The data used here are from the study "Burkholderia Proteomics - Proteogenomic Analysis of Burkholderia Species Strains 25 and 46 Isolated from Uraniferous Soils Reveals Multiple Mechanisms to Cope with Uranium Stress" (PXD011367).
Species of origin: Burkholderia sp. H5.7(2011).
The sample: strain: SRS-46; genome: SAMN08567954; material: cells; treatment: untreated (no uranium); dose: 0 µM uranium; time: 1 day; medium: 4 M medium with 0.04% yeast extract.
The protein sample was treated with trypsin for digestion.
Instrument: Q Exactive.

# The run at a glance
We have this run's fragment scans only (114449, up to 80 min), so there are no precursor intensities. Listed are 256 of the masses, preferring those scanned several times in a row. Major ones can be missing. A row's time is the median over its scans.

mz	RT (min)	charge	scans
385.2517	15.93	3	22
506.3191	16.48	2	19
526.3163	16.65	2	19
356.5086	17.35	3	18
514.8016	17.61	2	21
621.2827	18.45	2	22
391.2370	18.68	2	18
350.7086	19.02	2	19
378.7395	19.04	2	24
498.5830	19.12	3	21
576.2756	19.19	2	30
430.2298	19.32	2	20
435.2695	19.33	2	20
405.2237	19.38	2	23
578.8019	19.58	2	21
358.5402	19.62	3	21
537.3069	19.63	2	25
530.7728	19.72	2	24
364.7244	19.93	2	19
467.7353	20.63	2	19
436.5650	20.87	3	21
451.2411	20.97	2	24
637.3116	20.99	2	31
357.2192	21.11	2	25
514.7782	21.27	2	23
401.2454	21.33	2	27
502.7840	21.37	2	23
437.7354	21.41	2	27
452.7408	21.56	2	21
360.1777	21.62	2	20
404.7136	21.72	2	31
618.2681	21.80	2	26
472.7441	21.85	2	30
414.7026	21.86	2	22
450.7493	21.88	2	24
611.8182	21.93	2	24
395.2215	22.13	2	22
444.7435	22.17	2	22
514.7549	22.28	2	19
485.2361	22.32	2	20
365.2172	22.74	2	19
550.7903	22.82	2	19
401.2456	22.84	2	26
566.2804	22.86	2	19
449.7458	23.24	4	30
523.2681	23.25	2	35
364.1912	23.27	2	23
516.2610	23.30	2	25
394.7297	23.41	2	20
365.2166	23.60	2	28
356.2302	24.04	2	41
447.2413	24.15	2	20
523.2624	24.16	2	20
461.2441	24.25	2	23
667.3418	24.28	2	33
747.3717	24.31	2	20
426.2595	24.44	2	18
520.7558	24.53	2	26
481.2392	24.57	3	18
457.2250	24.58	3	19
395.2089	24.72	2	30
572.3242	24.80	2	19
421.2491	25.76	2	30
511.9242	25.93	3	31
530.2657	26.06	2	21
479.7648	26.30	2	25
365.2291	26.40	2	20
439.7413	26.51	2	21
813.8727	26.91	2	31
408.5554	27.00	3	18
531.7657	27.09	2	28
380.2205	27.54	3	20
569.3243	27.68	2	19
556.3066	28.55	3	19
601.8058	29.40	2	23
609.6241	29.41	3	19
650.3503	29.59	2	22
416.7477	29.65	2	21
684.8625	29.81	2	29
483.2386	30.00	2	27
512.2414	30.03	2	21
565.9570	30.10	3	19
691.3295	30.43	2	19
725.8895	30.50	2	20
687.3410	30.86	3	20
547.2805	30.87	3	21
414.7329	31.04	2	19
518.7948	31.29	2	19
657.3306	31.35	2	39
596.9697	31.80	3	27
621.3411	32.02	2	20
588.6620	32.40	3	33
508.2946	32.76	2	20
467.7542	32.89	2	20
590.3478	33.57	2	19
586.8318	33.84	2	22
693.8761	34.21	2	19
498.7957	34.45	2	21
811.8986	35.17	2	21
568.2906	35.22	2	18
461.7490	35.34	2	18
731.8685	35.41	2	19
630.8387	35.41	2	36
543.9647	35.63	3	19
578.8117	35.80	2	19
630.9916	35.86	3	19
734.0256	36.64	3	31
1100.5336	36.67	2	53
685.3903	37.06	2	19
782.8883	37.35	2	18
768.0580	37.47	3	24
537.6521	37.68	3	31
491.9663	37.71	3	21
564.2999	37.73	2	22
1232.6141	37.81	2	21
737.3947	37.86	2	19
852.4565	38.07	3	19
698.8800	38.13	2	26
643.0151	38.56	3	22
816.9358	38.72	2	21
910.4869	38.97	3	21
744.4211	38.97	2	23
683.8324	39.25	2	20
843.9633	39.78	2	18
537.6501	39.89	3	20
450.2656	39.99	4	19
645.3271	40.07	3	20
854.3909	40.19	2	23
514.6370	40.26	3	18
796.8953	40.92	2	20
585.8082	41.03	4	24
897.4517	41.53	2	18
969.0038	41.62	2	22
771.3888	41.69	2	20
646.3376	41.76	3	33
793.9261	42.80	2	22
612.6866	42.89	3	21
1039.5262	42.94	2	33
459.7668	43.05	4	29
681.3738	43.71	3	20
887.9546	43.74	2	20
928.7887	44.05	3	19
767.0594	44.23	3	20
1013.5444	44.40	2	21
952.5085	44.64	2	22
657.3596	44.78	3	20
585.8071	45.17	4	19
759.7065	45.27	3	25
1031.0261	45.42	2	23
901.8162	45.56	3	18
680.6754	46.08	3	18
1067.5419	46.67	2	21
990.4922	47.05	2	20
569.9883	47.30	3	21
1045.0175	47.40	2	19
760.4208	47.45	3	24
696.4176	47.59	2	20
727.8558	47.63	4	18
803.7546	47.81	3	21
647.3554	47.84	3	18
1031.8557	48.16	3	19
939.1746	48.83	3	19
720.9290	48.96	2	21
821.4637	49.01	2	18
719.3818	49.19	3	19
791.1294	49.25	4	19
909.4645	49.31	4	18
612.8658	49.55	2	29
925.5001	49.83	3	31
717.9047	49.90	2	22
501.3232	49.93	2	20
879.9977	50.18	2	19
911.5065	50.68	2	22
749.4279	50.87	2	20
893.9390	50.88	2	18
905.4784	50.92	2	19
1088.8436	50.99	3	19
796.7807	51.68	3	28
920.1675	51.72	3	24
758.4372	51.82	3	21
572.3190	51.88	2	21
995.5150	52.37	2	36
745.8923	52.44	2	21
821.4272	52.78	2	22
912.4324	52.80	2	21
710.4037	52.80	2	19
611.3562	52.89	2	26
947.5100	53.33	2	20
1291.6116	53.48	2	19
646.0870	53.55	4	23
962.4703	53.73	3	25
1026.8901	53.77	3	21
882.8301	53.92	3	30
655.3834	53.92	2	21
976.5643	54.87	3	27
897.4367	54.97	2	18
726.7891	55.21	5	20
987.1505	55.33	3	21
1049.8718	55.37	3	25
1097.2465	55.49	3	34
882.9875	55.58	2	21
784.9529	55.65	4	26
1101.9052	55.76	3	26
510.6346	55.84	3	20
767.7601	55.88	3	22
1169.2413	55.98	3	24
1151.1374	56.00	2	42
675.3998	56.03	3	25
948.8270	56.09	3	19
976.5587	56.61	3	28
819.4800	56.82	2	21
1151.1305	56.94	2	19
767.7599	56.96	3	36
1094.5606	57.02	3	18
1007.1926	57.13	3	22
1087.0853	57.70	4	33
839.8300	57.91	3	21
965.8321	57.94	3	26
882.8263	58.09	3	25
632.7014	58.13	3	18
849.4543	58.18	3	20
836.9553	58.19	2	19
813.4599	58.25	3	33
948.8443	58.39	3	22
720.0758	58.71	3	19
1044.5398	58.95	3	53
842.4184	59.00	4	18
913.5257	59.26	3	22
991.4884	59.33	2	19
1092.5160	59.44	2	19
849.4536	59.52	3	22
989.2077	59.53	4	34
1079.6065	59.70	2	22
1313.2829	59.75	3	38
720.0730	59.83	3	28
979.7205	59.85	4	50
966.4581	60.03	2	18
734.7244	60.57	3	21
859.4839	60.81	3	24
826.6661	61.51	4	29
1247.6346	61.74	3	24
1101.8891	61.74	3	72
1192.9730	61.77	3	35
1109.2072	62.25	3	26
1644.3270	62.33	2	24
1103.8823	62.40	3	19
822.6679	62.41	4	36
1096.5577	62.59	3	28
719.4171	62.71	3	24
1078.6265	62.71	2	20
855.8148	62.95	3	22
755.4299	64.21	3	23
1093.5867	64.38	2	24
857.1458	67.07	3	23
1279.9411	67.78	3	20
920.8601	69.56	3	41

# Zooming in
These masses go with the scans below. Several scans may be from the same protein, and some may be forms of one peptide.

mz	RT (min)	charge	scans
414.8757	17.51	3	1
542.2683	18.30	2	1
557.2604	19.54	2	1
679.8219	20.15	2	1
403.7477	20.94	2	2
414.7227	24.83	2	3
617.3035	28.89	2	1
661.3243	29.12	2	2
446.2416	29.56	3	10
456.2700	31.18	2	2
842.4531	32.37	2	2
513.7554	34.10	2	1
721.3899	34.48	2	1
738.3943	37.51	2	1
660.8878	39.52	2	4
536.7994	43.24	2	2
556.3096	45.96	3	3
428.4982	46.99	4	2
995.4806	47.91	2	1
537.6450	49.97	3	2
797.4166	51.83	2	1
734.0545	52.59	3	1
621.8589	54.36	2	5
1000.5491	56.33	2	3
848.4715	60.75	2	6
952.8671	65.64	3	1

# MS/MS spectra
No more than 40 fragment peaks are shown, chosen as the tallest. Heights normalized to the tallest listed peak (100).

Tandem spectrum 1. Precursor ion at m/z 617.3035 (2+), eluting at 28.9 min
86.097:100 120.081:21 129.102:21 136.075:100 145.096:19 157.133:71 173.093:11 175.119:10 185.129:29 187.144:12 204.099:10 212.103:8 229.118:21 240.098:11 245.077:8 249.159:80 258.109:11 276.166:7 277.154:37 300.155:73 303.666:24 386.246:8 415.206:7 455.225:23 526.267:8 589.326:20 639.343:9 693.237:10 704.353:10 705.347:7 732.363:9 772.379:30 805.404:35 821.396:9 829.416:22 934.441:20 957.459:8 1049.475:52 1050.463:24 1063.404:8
ID: ALDETDTAEIR (confidence 0.99)
From: Cation diffusion facilitator family transporter (WJ96_03370, A0AAW3MIF9, Burkholderia ubonensis)
Labelled peaks: 86.097 is immonium L/I | 145.096 is internal TA-CO | 157.133 is a2 | 173.093 is internal TA | 175.119 is y1 | 185.129 is b2 | 229.118 is internal LD | 245.077 is internal DE | 300.155 is b3 | 589.326 is y5 | 704.353 is y6 | 805.404 is y7 | 934.441 is y8 | 1049.475 is y9

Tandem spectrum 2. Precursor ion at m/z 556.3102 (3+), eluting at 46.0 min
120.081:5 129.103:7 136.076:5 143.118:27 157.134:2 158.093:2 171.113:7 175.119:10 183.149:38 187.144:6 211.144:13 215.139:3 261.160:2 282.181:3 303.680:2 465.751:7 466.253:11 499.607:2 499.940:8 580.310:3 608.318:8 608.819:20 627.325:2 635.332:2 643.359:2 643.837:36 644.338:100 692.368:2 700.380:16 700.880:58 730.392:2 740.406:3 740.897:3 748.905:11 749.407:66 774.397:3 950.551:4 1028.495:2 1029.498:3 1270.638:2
ID: AVPLAGIDRFAFYAR (confidence 0.99)
From: Ribose ABC transporter (WJ35_28185, A0A1B4LNR3, Burkholderia ubonensis)
Labelled peaks: 120.081 is immonium F | 136.076 is immonium Y | 143.118 is a2 | 158.093 is y1-NH3 | 171.113 is b2 | 175.119 is y1 | 282.181 is internal PLA | 465.751 is y7 2+ | 499.607 is y13 3+ | 608.318 is y10 2+ | 627.325 is y5 | 643.837 is y11 2+ | 700.380 is y12 2+ | 748.905 is y13 2+ | 774.397 is y6 | 1028.495 is y8-NH3

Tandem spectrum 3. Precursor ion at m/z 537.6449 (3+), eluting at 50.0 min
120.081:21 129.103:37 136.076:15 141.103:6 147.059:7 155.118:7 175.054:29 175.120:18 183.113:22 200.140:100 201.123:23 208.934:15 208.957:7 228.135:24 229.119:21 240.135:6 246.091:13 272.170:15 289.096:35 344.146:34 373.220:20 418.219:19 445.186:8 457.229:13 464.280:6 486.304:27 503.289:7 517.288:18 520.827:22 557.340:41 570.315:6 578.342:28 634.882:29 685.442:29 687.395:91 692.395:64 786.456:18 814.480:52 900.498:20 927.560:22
ID: NIDLDLLEKAITPR (confidence 0.99)
From: Aminotransferase DegT (BGV66_23070, A0ABD6PZS4, Burkholderia ubonensis)
Labelled peaks: 175.120 is y1 | 200.140 is a2 | 201.123 is internal ID-CO | 228.135 is b2 | 229.119 is internal ID | 272.170 is y2 | 344.146 is internal DLD | 373.220 is y3 | 457.229 is internal IDLD | 464.280 is y8 2+ | 486.304 is y4 | 520.827 is y9 2+ | 557.340 is y5 | 578.342 is y10 2+ | 634.882 is y11 2+ | 685.442 is y6 | 692.395 is y12 2+ | 814.480 is y7 | 927.560 is y8

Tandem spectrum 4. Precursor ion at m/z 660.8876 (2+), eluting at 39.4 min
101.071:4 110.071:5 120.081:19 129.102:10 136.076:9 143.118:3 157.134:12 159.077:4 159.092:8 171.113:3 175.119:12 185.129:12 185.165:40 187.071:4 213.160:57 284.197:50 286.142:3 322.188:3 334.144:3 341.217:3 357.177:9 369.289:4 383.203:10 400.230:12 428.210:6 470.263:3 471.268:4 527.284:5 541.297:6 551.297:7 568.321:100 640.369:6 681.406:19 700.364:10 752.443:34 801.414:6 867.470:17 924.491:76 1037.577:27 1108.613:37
ID: VLALGDALPAPQR (confidence 0.99)
From: Beta-lactamase (blaPen, A0A345IT65, Burkholderia ubonensis)
Labelled peaks: 101.071 is immonium Q | 143.118 is internal LG-CO | 157.134 is internal LA-CO | 159.077 is internal DA-CO | 171.113 is internal LG | 175.119 is y1 | 185.129 is internal LA | 185.165 is a2 | 187.071 is internal DA | 213.160 is b2 | 284.197 is b3 | 286.142 is internal LGD | 357.177 is internal ALGD | 383.203 is y3-NH3 | 400.230 is y3 | 471.268 is y4 | 551.297 is y5-NH3 | 568.321 is y5 | 640.369 is b7 | 681.406 is y6 | 752.443 is y7 | 867.470 is y8 | 924.491 is y9 | 1037.577 is y10 | 1108.613 is y11

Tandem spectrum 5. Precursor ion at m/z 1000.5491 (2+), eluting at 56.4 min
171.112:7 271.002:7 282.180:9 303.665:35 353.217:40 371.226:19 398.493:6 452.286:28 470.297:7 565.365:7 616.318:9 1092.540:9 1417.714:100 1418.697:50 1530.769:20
ID: AVLSVLPLDTFVDTPAWR (confidence 0.90)
From: a variant or close relative of Ribose ABC transporter (WJ35_28185, A0A1B4LNR3, Burkholderia ubonensis)
Labelled peaks: 171.112 is b2 | 353.217 is b4-H2O | 371.226 is b4 | 452.286 is b5-H2O | 470.297 is b5 | 565.365 is b6-H2O | 1092.540 is y9 | 1417.714 is y12 | 1530.769 is y13

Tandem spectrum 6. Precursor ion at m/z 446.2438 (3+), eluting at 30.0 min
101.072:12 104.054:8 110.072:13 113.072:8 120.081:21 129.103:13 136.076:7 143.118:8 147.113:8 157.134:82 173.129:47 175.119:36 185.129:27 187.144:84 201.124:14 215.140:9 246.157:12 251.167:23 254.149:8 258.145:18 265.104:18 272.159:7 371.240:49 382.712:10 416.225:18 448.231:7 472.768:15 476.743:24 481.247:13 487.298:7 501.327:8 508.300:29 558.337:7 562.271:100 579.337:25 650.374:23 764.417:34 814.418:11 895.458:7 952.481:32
ID: ALSLGMNAAHPVR (confidence 0.99)
From: Thioredoxin family protein (BW685_06250, A0A1R1JGT5, Burkholderia ubonensis)
Labelled peaks: 104.054 is immonium M | 110.072 is immonium H | 157.134 is a2 | 173.129 is internal LS-CO | 175.119 is y1 | 185.129 is b2 | 201.124 is internal LS | 254.149 is b3-H2O | 258.145 is internal SLG | 272.159 is b3 | 371.240 is y3 | 382.712 is y7 2+ | 448.231 is y8 2+ | 476.743 is y9 2+ | 508.300 is y4 | 579.337 is y5 | 650.374 is y6 | 764.417 is y7 | 895.458 is y8 | 952.481 is y9

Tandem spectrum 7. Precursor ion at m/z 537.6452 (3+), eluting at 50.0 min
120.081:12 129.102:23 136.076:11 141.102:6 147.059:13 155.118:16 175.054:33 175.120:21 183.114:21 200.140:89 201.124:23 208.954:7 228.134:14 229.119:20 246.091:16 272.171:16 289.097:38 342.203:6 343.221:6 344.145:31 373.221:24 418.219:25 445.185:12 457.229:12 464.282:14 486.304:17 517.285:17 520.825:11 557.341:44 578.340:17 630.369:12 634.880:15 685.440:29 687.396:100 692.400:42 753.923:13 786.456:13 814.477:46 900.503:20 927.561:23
Same precursor as scan 3 and at about the same time. The peaks in common include that scan's y6, y7, y8, y8 2+, y9 2+, y10 2+, y11 2+ and y12 2+.
ID: NIDLDLLEKAITPR (confidence 0.99)
From: Aminotransferase DegT (BGV66_23070, A0ABD6PZS4, Burkholderia ubonensis)
Labelled peaks: 175.120 is y1 | 200.140 is a2 | 201.124 is internal ID-CO | 228.134 is b2 | 229.119 is internal ID | 272.171 is y2 | 342.203 is internal IDL | 343.221 is y6 2+ | 344.145 is internal DLD | 373.221 is y3 | 457.229 is internal IDLD | 464.282 is y8 2+ | 486.304 is y4 | 520.825 is y9 2+ | 557.341 is y5 | 578.340 is y10 2+ | 634.880 is y11 2+ | 685.440 is y6 | 692.400 is y12 2+ | 814.477 is y7 | 927.561 is y8

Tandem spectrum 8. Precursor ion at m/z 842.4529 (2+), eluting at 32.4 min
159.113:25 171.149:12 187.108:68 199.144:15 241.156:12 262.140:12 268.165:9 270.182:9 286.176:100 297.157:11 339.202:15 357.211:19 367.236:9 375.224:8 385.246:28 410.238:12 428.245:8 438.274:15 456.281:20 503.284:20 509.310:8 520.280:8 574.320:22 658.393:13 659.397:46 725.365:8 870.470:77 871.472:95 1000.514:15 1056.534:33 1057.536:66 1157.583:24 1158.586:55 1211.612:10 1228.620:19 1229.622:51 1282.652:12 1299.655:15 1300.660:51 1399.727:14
ID: not identified

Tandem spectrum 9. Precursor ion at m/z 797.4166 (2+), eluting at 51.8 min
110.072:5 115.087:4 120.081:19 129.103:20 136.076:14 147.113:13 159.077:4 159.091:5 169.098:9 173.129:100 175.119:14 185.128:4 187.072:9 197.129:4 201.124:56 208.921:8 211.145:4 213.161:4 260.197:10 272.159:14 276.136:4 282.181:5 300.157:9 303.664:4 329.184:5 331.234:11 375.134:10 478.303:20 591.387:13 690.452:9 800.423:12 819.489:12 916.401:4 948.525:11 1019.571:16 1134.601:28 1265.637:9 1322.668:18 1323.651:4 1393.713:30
ID: TVAGMDAEEVLFALK (confidence 0.99)
From: Uncharacterized protein (JAO13_16895, A0A8I1ANR0, Burkholderia cepacia)
Labelled peaks: 120.081 is immonium F | 129.103 is y1-H2O | 147.113 is y1 | 159.077 is internal DA-CO | 173.129 is a2 | 185.128 is internal AL | 187.072 is internal DA | 201.124 is b2 | 213.161 is internal VL | 260.197 is y2 | 272.159 is b3 | 329.184 is b4 | 331.234 is y3 | 375.134 is internal AGMD | 478.303 is y4 | 591.387 is y5 | 690.452 is y6 | 819.489 is y7 | 948.525 is y8 | 1019.571 is y9 | 1134.601 is y10 | 1265.637 is y11 | 1322.668 is y12 | 1393.713 is y13

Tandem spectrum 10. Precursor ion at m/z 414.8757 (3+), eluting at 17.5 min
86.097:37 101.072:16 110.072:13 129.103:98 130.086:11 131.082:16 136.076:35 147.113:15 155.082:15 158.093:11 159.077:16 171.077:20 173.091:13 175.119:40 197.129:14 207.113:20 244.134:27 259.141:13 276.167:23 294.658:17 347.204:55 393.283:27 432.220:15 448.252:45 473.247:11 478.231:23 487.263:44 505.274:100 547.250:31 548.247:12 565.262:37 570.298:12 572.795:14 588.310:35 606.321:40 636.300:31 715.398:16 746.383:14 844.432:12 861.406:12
ID: KAYDSATGTATR with an M+1 precursor (confidence 0.99)
From: Thioredoxin family protein (BW685_06250, A0A1R1JGT5, Burkholderia ubonensis)
Labelled peaks: 131.082 is internal SA-CO | 136.076 is immonium Y | 155.082 is internal AT-H2O | 158.093 is y1-NH3 | 159.077 is internal SA | 173.091 is internal AT | 175.119 is y1 | 244.134 is y5-H2O 2+ | 259.141 is y2-NH3 | 276.167 is y2 | 294.658 is y6-H2O 2+ | 347.204 is y3 | 448.252 is y4 | 478.231 is b4 | 487.263 is y5-H2O | 505.274 is y5 | 547.250 is b5-H2O | 565.262 is b5 | 588.310 is y6-H2O | 606.321 is y6 | 636.300 is b6 | 746.383 is y8-H2O | 861.406 is y9-H2O

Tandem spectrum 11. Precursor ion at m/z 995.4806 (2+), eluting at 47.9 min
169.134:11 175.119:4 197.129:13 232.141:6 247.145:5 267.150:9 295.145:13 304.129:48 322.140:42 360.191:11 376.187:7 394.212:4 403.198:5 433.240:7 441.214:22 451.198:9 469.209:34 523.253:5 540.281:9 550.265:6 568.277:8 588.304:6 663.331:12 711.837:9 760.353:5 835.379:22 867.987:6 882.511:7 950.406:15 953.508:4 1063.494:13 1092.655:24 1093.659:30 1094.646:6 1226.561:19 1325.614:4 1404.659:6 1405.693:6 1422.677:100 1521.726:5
ID: SSFFVPVYLDGDTESAQK (confidence 0.99)
From: Thioredoxin family protein (BW685_06250, A0A1R1JGT5, Burkholderia ubonensis)
Labelled peaks: 169.134 is internal VP-CO | 197.129 is internal VP | 247.145 is internal FV | 267.150 is internal FF-CO | 295.145 is internal FF | 304.129 is b3-H2O | 322.140 is b3 | 360.191 is internal PVY | 394.212 is internal FFV | 433.240 is y4 | 441.214 is a4 | 451.198 is b4-H2O | 469.209 is b4 | 540.281 is a5 | 550.265 is b5-H2O | 568.277 is b5 | 588.304 is internal PVYLD | 663.331 is y6 | 711.837 is y13 2+ | 760.353 is y7-H2O | 835.379 is y8 | 950.406 is y9 | 1063.494 is y10 | 1226.561 is y11 | 1325.614 is y12 | 1404.659 is y13-H2O | 1422.677 is y13

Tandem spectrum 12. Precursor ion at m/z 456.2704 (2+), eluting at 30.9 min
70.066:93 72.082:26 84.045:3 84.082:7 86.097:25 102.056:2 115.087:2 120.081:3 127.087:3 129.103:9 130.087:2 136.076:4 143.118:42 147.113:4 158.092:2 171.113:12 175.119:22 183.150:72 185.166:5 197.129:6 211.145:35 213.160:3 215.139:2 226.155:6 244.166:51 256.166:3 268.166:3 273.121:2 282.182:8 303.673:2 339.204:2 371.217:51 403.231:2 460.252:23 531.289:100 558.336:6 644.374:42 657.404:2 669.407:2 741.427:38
Relative to scan 2, the neutral mass is about 755.38 Da lighter. The peaks in common include that scan's b2 and y1. Moved by the same mass, divided by the ion's charge: scan 2's y13 2+ to 371.217 (y7 2+ here).
ID: AVPLAGIDR (confidence 0.99)
From: Ribose ABC transporter (WJ35_28185, A0A1B4LNR3, Burkholderia ubonensis)
Labelled peaks: 70.066 is immonium P | 72.082 is immonium V | 86.097 is immonium L/I | 143.118 is a2 | 158.092 is y1-NH3 | 171.113 is b2 | 175.119 is y1 | 183.150 is internal PL-CO | 197.129 is internal VP | 211.145 is internal PL | 268.166 is b3 | 273.121 is y2-NH3 | 282.182 is internal PLA | 339.204 is internal PLAG | 371.217 is y7 2+ | 403.231 is y3 | 460.252 is y4 | 531.289 is y5 | 644.374 is y6 | 741.427 is y7

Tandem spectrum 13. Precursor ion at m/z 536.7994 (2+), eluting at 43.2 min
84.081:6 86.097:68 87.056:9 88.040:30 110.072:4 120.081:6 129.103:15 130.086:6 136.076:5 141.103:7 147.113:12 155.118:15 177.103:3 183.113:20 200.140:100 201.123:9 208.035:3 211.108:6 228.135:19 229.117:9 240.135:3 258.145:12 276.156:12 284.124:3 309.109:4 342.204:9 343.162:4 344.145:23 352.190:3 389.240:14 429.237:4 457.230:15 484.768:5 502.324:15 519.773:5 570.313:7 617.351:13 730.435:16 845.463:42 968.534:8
Relative to scan 3, this peptide measures about 538.33 Da lighter. Shared peaks include scan 3's b2. Shifted by that mass: that scan's y6 to 147.113 (y1 here), y7 to 276.156 (y2 here), y8 to 389.240 (y3 here).
ID: NIDLDLLEK (confidence 0.99)
From: Aminotransferase DegT (BGV66_23070, A0ABD6PZS4, Burkholderia ubonensis)
Labelled peaks: 84.081 is immonium K-NH3 | 86.097 is immonium L/I | 87.056 is a1 | 88.040 is immonium D | 129.103 is y1-H2O | 130.086 is y1-NH3 | 147.113 is y1 | 200.140 is a2 | 201.123 is internal ID-CO | 211.108 is b2-NH3 | 228.135 is b2 | 229.117 is internal ID | 258.145 is y2-H2O | 276.156 is y2 | 342.204 is internal IDL | 343.162 is b3 | 344.145 is internal DLD | 389.240 is y3 | 457.230 is internal IDLD | 502.324 is y4 | 617.351 is y5 | 730.435 is y6 | 845.463 is y7

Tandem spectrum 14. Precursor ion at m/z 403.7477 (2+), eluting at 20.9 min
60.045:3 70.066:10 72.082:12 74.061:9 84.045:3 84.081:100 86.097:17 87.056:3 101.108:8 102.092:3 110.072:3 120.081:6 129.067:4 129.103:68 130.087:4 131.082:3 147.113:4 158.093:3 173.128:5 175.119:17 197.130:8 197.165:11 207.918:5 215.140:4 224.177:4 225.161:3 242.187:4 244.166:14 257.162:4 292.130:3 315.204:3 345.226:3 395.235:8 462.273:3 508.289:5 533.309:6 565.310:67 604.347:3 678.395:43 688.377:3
ID: KLGYAVR (confidence 0.99)
From: Phospholipid-binding protein (WT26_07375, A0A1B4PPI5, Burkholderia cepacia)
Labelled peaks: 72.082 is immonium V | 84.081 is immonium K-NH3 | 86.097 is immonium L/I | 101.108 is a1 | 158.093 is y1-NH3 | 175.119 is y1 | 224.177 is b2-H2O | 225.161 is b2-NH3 | 242.187 is b2 | 257.162 is y2-NH3 | 292.130 is internal GYA | 345.226 is y3 | 395.235 is p-NH3 2+ | 462.273 is b4 | 508.289 is y4 | 533.309 is b5 | 565.310 is y5 | 678.395 is y6

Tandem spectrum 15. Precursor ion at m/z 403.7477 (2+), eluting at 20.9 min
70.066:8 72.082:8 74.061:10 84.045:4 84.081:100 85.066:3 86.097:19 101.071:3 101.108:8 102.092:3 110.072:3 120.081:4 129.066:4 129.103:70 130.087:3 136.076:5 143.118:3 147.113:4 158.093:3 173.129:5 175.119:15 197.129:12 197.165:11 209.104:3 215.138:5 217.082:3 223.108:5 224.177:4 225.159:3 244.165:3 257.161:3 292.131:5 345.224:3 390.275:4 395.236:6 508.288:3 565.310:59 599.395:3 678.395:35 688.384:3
Same precursor as scan 14 and at about the same time. Shared peaks include that scan's y1, y3, y4, y5 and y6.
ID: KLGYAVR (confidence 0.99)
From: Phospholipid-binding protein (WT26_07375, A0A1B4PPI5, Burkholderia cepacia)
Labelled peaks: 72.082 is immonium V | 84.081 is immonium K-NH3 | 86.097 is immonium L/I | 101.108 is a1 | 136.076 is immonium Y | 158.093 is y1-NH3 | 175.119 is y1 | 224.177 is b2-H2O | 225.159 is b2-NH3 | 257.161 is y2-NH3 | 292.131 is internal GYA | 345.224 is y3 | 395.236 is p-NH3 2+ | 508.288 is y4 | 565.310 is y5 | 678.395 is y6

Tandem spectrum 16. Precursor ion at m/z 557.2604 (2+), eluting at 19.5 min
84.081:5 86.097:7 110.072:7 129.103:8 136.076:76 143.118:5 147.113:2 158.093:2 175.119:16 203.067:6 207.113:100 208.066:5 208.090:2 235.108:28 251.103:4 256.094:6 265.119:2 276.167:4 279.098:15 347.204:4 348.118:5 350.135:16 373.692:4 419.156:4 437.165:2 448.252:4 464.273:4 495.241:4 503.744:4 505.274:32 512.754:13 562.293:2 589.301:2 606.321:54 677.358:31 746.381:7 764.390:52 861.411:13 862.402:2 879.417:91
ID: AYDSATGTATR (confidence 0.99)
From: Thioredoxin family protein (BW685_06250, A0A1R1JGT5, Burkholderia ubonensis)
Labelled peaks: 136.076 is immonium Y | 158.093 is y1-NH3 | 175.119 is y1 | 203.067 is internal DS | 207.113 is a2 | 235.108 is b2 | 251.103 is internal YD-CO | 276.167 is y2 | 279.098 is internal YD | 347.204 is y3 | 350.135 is b3 | 373.692 is y8-H2O 2+ | 419.156 is b4-H2O | 437.165 is b4 | 448.252 is y4 | 505.274 is y5 | 606.321 is y6 | 677.358 is y7 | 746.381 is y8-H2O | 764.390 is y8 | 861.411 is y9-H2O | 879.417 is y9

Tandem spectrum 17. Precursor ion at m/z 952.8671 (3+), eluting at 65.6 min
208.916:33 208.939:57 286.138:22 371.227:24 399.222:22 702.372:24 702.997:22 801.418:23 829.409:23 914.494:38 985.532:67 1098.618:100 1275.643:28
ID: VADIIGTIEGIAFQTNILALNAAVEAAR with an M+2 precursor (confidence 0.40) / VADITGIIEGIAFQTNILALNAAVEAAR with an M+2 precursor (confidence 0.20)
From: Tar ligand binding domain-containing protein (JAO13_27830, A0A8I1ANU0, Burkholderia cepacia), if the peptide is right
Labelled peaks (top candidate): 286.138 is b3 | 371.227 is a4 | 399.222 is b4 | 801.418 is y8 | 914.494 is y9 | 985.532 is y10 | 1098.618 is y11

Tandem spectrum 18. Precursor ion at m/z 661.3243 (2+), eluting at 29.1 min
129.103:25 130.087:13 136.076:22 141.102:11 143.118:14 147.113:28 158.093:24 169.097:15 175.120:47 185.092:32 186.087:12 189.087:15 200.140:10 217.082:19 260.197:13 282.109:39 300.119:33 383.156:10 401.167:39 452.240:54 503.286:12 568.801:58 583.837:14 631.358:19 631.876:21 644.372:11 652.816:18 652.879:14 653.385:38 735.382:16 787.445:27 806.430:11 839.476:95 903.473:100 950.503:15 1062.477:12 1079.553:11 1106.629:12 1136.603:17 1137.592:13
ID: DTTTPAAM[Oxidation]AASLR (confidence 0.90)
From: Beta-lactamase (blaPen, A0A345IT65, Burkholderia ubonensis)
Labelled peaks: 158.093 is y1-NH3 | 175.120 is y1 | 189.087 is a2 | 217.082 is b2 | 300.119 is b3-H2O | 401.167 is b4-H2O | 452.240 is y9 2+ | 652.816 is p-NH3 2+ | 735.382 is y7 | 839.476 is y9-CH4SO | 903.473 is y9
Apparently also in the isolation window: QDEYGVQSQLR (2+), giving 631.358 is y5 | 787.445 is y7 | 950.503 is y8 | 1079.553 is y9

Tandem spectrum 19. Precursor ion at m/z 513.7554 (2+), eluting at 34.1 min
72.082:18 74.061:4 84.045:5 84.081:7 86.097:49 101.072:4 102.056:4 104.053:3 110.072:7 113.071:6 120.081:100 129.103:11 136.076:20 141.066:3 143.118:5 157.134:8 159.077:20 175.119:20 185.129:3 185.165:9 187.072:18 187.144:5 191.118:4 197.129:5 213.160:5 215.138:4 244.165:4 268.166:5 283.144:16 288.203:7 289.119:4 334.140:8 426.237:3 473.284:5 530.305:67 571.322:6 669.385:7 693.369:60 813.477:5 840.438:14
ID: DAFYGANLR (confidence 0.99)
From: Thioredoxin family protein (BW685_06250, A0A1R1JGT5, Burkholderia ubonensis)
Labelled peaks: 86.097 is immonium L/I | 120.081 is immonium F | 136.076 is immonium Y | 159.077 is a2 | 175.119 is y1 | 187.072 is b2 | 288.203 is y2 | 334.140 is b3 | 473.284 is y4 | 530.305 is y5 | 693.369 is y6 | 840.438 is y7

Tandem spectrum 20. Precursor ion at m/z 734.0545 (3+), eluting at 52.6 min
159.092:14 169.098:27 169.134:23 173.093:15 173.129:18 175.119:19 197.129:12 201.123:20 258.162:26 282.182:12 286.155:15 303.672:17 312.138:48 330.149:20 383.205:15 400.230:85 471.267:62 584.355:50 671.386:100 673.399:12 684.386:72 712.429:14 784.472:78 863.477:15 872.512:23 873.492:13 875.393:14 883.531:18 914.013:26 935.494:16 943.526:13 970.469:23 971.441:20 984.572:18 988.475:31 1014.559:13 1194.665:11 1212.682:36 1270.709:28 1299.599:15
ID: WVTSGENTLPMTVLSLAPAGR (confidence 0.99)
From: Chromosome partitioning protein (VL15_00690, A0A0J5XFR6, Burkholderia cepacia)
Labelled peaks: 159.092 is immonium W | 169.098 is internal AP | 173.129 is internal VT-CO | 175.119 is y1 | 201.123 is internal VT | 258.162 is a2 | 282.182 is internal LAP | 286.155 is b2 | 312.138 is internal PMT-H2O | 330.149 is internal PMT | 383.205 is y4-NH3 | 400.230 is y4 | 471.267 is y5 | 584.355 is y6 | 671.386 is y7 | 784.472 is y8 | 875.393 is b8 | 883.531 is y9 | 970.469 is b9-H2O | 971.441 is b9-NH3 | 984.572 is y10 | 988.475 is b9 | 1194.665 is y12-H2O | 1212.682 is y12 | 1299.599 is b12-H2O

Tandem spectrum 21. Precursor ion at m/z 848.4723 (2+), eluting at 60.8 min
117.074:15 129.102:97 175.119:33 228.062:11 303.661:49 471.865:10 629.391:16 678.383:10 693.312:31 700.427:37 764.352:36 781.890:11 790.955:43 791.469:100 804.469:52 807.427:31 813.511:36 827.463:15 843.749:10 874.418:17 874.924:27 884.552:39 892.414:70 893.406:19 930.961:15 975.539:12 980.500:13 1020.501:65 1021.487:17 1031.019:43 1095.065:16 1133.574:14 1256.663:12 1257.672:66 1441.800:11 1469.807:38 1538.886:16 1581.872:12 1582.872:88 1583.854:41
ID: none found

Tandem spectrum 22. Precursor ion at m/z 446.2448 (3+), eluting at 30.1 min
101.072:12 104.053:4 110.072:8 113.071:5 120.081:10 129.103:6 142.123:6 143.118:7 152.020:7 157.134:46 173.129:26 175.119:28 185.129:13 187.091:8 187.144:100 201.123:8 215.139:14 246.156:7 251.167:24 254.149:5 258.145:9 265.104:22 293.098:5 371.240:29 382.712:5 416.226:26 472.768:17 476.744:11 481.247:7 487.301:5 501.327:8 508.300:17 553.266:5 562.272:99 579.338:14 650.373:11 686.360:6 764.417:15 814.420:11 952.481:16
Same precursor as scan 6 and at about the same time. Shared peaks include scan 6's y3, y4, y5, y6, y7, y7 2+, y9 and y9 2+.
ID: ALSLGMNAAHPVR (confidence 0.99)
From: Thioredoxin family protein (BW685_06250, A0A1R1JGT5, Burkholderia ubonensis)
Labelled peaks: 104.053 is immonium M | 110.072 is immonium H | 157.134 is a2 | 175.119 is y1 | 185.129 is b2 | 254.149 is b3-H2O | 258.145 is internal SLG | 371.240 is y3 | 382.712 is y7 2+ | 476.744 is y9 2+ | 508.300 is y4 | 579.338 is y5 | 650.373 is y6 | 764.417 is y7 | 952.481 is y9

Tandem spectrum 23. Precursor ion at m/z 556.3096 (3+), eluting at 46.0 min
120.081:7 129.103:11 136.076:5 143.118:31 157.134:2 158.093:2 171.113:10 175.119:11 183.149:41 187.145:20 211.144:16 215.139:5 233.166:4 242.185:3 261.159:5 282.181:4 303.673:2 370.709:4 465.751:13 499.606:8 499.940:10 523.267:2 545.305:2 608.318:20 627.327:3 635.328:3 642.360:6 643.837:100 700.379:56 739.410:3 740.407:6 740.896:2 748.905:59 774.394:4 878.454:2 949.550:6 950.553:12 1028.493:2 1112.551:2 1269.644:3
Same precursor as scan 2 and at about the same time. The peaks in common include that scan's y5, y6, y7 2+, y10 2+, y11 2+, y12 2+, y13 2+ and y13 3+.
ID: AVPLAGIDRFAFYAR (confidence 0.99)
From: Ribose ABC transporter (WJ35_28185, A0A1B4LNR3, Burkholderia ubonensis)
Labelled peaks: 120.081 is immonium F | 136.076 is immonium Y | 143.118 is a2 | 158.093 is y1-NH3 | 171.113 is b2 | 175.119 is y1 | 183.149 is internal PL-CO | 211.144 is internal PL | 282.181 is internal PLA | 465.751 is y7 2+ | 499.606 is y13 3+ | 499.940 is y13 3+ isotope | 523.267 is y8 2+ | 608.318 is y10 2+ | 627.327 is y5 | 635.328 is y11-NH3 2+ | 643.837 is y11 2+ | 700.379 is y12 2+ | 748.905 is y13 2+ | 774.394 is y6 | 1028.493 is y8-NH3 | 1269.644 is y11-NH3

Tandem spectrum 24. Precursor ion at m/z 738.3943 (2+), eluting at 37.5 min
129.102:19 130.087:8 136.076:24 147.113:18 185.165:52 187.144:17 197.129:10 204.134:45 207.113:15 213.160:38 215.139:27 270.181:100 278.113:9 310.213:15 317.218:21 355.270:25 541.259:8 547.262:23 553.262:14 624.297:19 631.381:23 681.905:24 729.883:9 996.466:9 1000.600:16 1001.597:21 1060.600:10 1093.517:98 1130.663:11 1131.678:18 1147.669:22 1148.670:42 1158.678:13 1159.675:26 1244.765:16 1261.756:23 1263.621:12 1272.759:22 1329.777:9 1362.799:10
ID: VIGLPGDTVAYQDK (confidence 0.99)
From: Signal peptidase I (WT26_09000, A0A1B4PQB4, Burkholderia cepacia)
Labelled peaks: 129.102 is y1-H2O | 130.087 is y1-NH3 | 136.076 is immonium Y | 147.113 is y1 | 185.165 is a2 | 213.160 is b2 | 270.181 is b3 | 541.259 is internal PGDTVA | 547.262 is y10 2+ | 553.262 is y4 | 624.297 is y5 | 729.883 is p-NH3 2+ | 996.466 is y9 | 1093.517 is y10 | 1263.621 is y12

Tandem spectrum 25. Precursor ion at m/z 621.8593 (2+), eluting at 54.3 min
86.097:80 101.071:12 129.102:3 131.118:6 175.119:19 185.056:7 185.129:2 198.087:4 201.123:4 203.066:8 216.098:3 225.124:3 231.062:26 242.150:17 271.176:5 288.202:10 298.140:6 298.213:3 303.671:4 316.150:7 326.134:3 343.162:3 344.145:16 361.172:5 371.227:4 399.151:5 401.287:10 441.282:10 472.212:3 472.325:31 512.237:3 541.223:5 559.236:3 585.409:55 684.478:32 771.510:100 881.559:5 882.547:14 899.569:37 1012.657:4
ID: not identified

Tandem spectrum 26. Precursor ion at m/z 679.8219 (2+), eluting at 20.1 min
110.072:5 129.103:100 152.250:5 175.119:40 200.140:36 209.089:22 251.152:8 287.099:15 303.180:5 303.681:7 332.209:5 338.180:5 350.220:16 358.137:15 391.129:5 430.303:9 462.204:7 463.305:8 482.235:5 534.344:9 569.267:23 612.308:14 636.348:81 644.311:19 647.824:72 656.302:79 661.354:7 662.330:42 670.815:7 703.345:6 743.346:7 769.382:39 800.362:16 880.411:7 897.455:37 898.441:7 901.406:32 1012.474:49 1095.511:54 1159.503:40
ID: AKM[Oxidation]DQISSGSYR (confidence 0.99)
From: Uncharacterized protein (JAO13_16895, A0A8I1ANR0, Burkholderia cepacia)
Labelled peaks: 175.119 is y1 | 200.140 is b2 | 338.180 is y2 | 391.129 is internal M[Oxidation]DQ | 462.204 is b4 | 482.235 is y4 | 569.267 is y5 | 612.308 is y11-CH4SO 2+ | 644.311 is y11 2+ | 647.824 is p-CH4SO 2+ | 656.302 is y6 | 670.815 is p-H2O 2+ | 703.345 is b6 | 769.382 is y7 | 880.411 is y8-NH3 | 897.455 is y8 | 1012.474 is y9 | 1095.511 is y10-CH4SO | 1159.503 is y10

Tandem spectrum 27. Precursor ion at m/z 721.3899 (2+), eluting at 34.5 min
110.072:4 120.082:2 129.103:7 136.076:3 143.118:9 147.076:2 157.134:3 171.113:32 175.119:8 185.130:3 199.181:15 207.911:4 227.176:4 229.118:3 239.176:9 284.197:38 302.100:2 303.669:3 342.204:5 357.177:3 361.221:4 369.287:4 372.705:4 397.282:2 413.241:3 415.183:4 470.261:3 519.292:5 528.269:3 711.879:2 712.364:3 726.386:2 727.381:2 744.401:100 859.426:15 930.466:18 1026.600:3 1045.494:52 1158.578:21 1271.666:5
ID: VALIDADPQGTSVR (confidence 0.99)
From: Chromosome partitioning protein (VL15_00690, A0A0J5XFR6, Burkholderia cepacia)
Labelled peaks: 143.118 is a2 | 157.134 is internal AL-CO | 171.113 is b2 | 175.119 is y1 | 185.130 is internal AL | 199.181 is internal LI-CO | 227.176 is internal LI | 229.118 is internal ID | 284.197 is b3 | 302.100 is internal DAD | 342.204 is internal LID | 361.221 is y3 | 369.287 is a4 | 372.705 is y7 2+ | 397.282 is b4 | 413.241 is internal ALID | 415.183 is internal IDAD | 519.292 is y5 | 726.386 is y7-H2O | 727.381 is y7-NH3 | 744.401 is y7 | 859.426 is y8 | 930.466 is y9 | 1045.494 is y10 | 1158.578 is y11 | 1271.666 is y12

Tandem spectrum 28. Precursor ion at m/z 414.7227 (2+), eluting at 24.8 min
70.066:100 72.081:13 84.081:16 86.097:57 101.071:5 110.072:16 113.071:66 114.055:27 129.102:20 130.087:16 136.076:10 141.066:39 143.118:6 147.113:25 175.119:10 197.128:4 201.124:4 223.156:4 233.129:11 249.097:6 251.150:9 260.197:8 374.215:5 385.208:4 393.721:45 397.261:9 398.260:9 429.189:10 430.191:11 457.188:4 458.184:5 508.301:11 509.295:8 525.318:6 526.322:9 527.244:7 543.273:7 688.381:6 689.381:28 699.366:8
ID: no confident match

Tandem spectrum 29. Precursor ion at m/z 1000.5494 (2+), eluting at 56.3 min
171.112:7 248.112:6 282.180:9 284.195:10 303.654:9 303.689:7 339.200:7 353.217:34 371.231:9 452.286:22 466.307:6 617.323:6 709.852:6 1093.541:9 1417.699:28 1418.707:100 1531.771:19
The same precursor as scan 5 and at about the same time. Shared peaks include scan 5's b2, b4 and y12.
ID: AVLSVLPLDTFVDTPAWR (confidence 0.60)
From: a variant or close relative of Ribose ABC transporter (WJ35_28185, A0A1B4LNR3, Burkholderia ubonensis), if the peptide is right
Labelled peaks: 171.112 is b2 | 284.195 is b3 | 353.217 is b4-H2O | 371.231 is b4 | 452.286 is b5-H2O | 1417.699 is y12

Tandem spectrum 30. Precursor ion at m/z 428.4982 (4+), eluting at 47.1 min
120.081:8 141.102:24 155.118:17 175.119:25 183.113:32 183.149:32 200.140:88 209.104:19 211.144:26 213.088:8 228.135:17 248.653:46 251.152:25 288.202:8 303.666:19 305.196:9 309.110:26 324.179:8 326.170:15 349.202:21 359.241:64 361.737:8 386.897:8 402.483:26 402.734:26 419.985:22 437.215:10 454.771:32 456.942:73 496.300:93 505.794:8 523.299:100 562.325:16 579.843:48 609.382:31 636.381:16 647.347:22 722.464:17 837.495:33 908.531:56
ID: NLDPLLHADILHALR (confidence 0.99)
From: Ribose ABC transporter (WJ35_28185, A0A1B4LNR3, Burkholderia ubonensis)
Labelled peaks: 175.119 is y1 | 183.149 is internal PL-CO | 200.140 is a2 | 209.104 is internal HA | 211.144 is internal PL | 213.088 is internal DP | 228.135 is b2 | 248.653 is y4 2+ | 251.152 is internal LH | 288.202 is y2 | 305.196 is y5 2+ | 326.170 is internal LDP | 349.202 is y9 3+ | 359.241 is y3 | 361.737 is y6 2+ | 386.897 is y10 3+ | 437.215 is internal LHAD | 454.771 is y8 2+ | 456.942 is y12 3+ | 496.300 is y4 | 523.299 is y9 2+ | 579.843 is y10 2+ | 609.382 is y5 | 636.381 is y11 2+ | 722.464 is y6 | 837.495 is y7 | 908.531 is y8

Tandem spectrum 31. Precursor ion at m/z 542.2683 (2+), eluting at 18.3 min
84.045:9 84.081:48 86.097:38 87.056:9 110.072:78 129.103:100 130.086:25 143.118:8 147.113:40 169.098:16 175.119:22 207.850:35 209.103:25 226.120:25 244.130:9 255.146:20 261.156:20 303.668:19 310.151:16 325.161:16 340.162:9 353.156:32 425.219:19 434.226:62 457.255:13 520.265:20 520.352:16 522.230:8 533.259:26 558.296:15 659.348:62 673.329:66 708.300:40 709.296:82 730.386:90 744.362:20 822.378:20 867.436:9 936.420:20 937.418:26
ID: no peptide assigned

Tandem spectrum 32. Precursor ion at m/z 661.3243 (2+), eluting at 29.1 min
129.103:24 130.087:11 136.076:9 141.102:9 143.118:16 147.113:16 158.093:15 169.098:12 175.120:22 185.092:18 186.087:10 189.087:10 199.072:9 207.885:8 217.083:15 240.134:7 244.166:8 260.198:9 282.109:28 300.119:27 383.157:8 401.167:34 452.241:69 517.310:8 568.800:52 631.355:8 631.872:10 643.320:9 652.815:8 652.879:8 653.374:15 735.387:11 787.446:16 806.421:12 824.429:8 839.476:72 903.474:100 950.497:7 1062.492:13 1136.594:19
Same precursor as scan 18 and at about the same time. The peaks in common include that scan's b2, y1, y7, y9 and y9 2+.
ID: DTTTPAAM[Oxidation]AASLR (confidence 0.99)
From: Beta-lactamase (blaPen, A0A345IT65, Burkholderia ubonensis)
Labelled peaks: 141.102 is internal PA-CO | 158.093 is y1-NH3 | 169.098 is internal PA | 175.120 is y1 | 189.087 is a2 | 199.072 is b2-H2O | 217.083 is b2 | 240.134 is internal PAA | 300.119 is b3-H2O | 401.167 is b4-H2O | 452.241 is y9 2+ | 517.310 is y5 | 652.815 is p-NH3 2+ | 735.387 is y7 | 806.421 is y8 | 839.476 is y9-CH4SO | 903.474 is y9

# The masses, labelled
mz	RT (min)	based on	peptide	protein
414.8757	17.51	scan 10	KAYDSATGTATR with an M+1 precursor	Thioredoxin family protein (A0A1R1JGT5)
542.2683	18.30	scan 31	unknown	-
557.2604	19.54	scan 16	AYDSATGTATR	Thioredoxin family protein (A0A1R1JGT5)
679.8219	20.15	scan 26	AKM[Oxidation]DQISSGSYR	Uncharacterized protein (A0A8I1ANR0)
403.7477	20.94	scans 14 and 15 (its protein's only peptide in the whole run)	KLGYAVR	Phospholipid-binding protein (A0A1B4PPI5) (rests on one peptide)
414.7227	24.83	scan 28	unknown	-
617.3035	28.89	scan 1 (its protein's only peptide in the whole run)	ALDETDTAEIR	Cation diffusion facilitator family transporter (A0AAW3MIF9) (rests on one peptide)
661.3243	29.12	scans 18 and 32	DTTTPAAM[Oxidation]AASLR	blaPen
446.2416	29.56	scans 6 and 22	ALSLGMNAAHPVR	Thioredoxin family protein (A0A1R1JGT5)
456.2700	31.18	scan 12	AVPLAGIDR	Ribose ABC transporter (A0A1B4LNR3)
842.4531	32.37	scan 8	unknown	-
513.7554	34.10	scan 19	DAFYGANLR	Thioredoxin family protein (A0A1R1JGT5)
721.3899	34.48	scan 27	VALIDADPQGTSVR	Chromosome partitioning protein (A0A0J5XFR6)
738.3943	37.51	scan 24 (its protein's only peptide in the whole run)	VIGLPGDTVAYQDK	Signal peptidase I (A0A1B4PQB4) (rests on one peptide)
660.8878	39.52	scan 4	VLALGDALPAPQR	blaPen
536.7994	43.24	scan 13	NIDLDLLEK	Aminotransferase DegT (A0ABD6PZS4)
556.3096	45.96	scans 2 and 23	AVPLAGIDRFAFYAR	Ribose ABC transporter (A0A1B4LNR3)
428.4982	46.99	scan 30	NLDPLLHADILHALR	Ribose ABC transporter (A0A1B4LNR3)
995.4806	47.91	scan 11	SSFFVPVYLDGDTESAQK	Thioredoxin family protein (A0A1R1JGT5)
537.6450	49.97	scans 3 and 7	NIDLDLLEKAITPR	Aminotransferase DegT (A0ABD6PZS4)
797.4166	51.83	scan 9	TVAGMDAEEVLFALK	Uncharacterized protein (A0A8I1ANR0)
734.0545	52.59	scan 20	WVTSGENTLPMTVLSLAPAGR	Chromosome partitioning protein (A0A0J5XFR6)
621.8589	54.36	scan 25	unknown	-
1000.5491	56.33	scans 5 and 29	AVLSVLPLDTFVDTPAWR	a variant or close relative of Ribose ABC transporter (A0A1B4LNR3)
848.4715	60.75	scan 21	unknown	-
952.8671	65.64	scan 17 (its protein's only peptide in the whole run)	VADIIGTIEGIAFQTNILALNAAVEAAR with an M+2 precursor (only a guess)	Tar ligand binding domain-containing protein (A0A8I1ANU0), if the peptide is right (rests on one peptide)

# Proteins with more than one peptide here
- Scans 2, 5, 12, 23 and 30: 4 peptides of Ribose ABC transporter (WJ35_28185, A0A1B4LNR3, Burkholderia ubonensis) or of its close relatives. Scan 29 may belong here too.
- Scans 3, 7 and 13: 2 peptides of Aminotransferase DegT (BGV66_23070, A0ABD6PZS4, Burkholderia ubonensis). These scans cover residues 112-125 of its 383 residues.
- Scans 4, 18 and 32: 2 peptides of Beta-lactamase (blaPen, A0A345IT65, Burkholderia ubonensis). These scans cover residues 182-207 of its 288 residues.
- Scans 6, 10, 11, 16, 19 and 22: 5 peptides of Thioredoxin family protein (BW685_06250, A0A1R1JGT5, Burkholderia ubonensis). These scans cover residues 86-103, 141-153, 410-421 and 459-467 of its 522 residues.
- Scans 9 and 26: 2 peptides of Uncharacterized protein (JAO13_16895, A0A8I1ANR0, Burkholderia cepacia). These scans cover residues 216-227 and 235-249 of its 319 residues.
- Scans 20 and 27: 2 peptides of Chromosome partitioning protein (VL15_00690, A0A0J5XFR6, Burkholderia cepacia). These scans cover residues 34-68 of its 232 residues.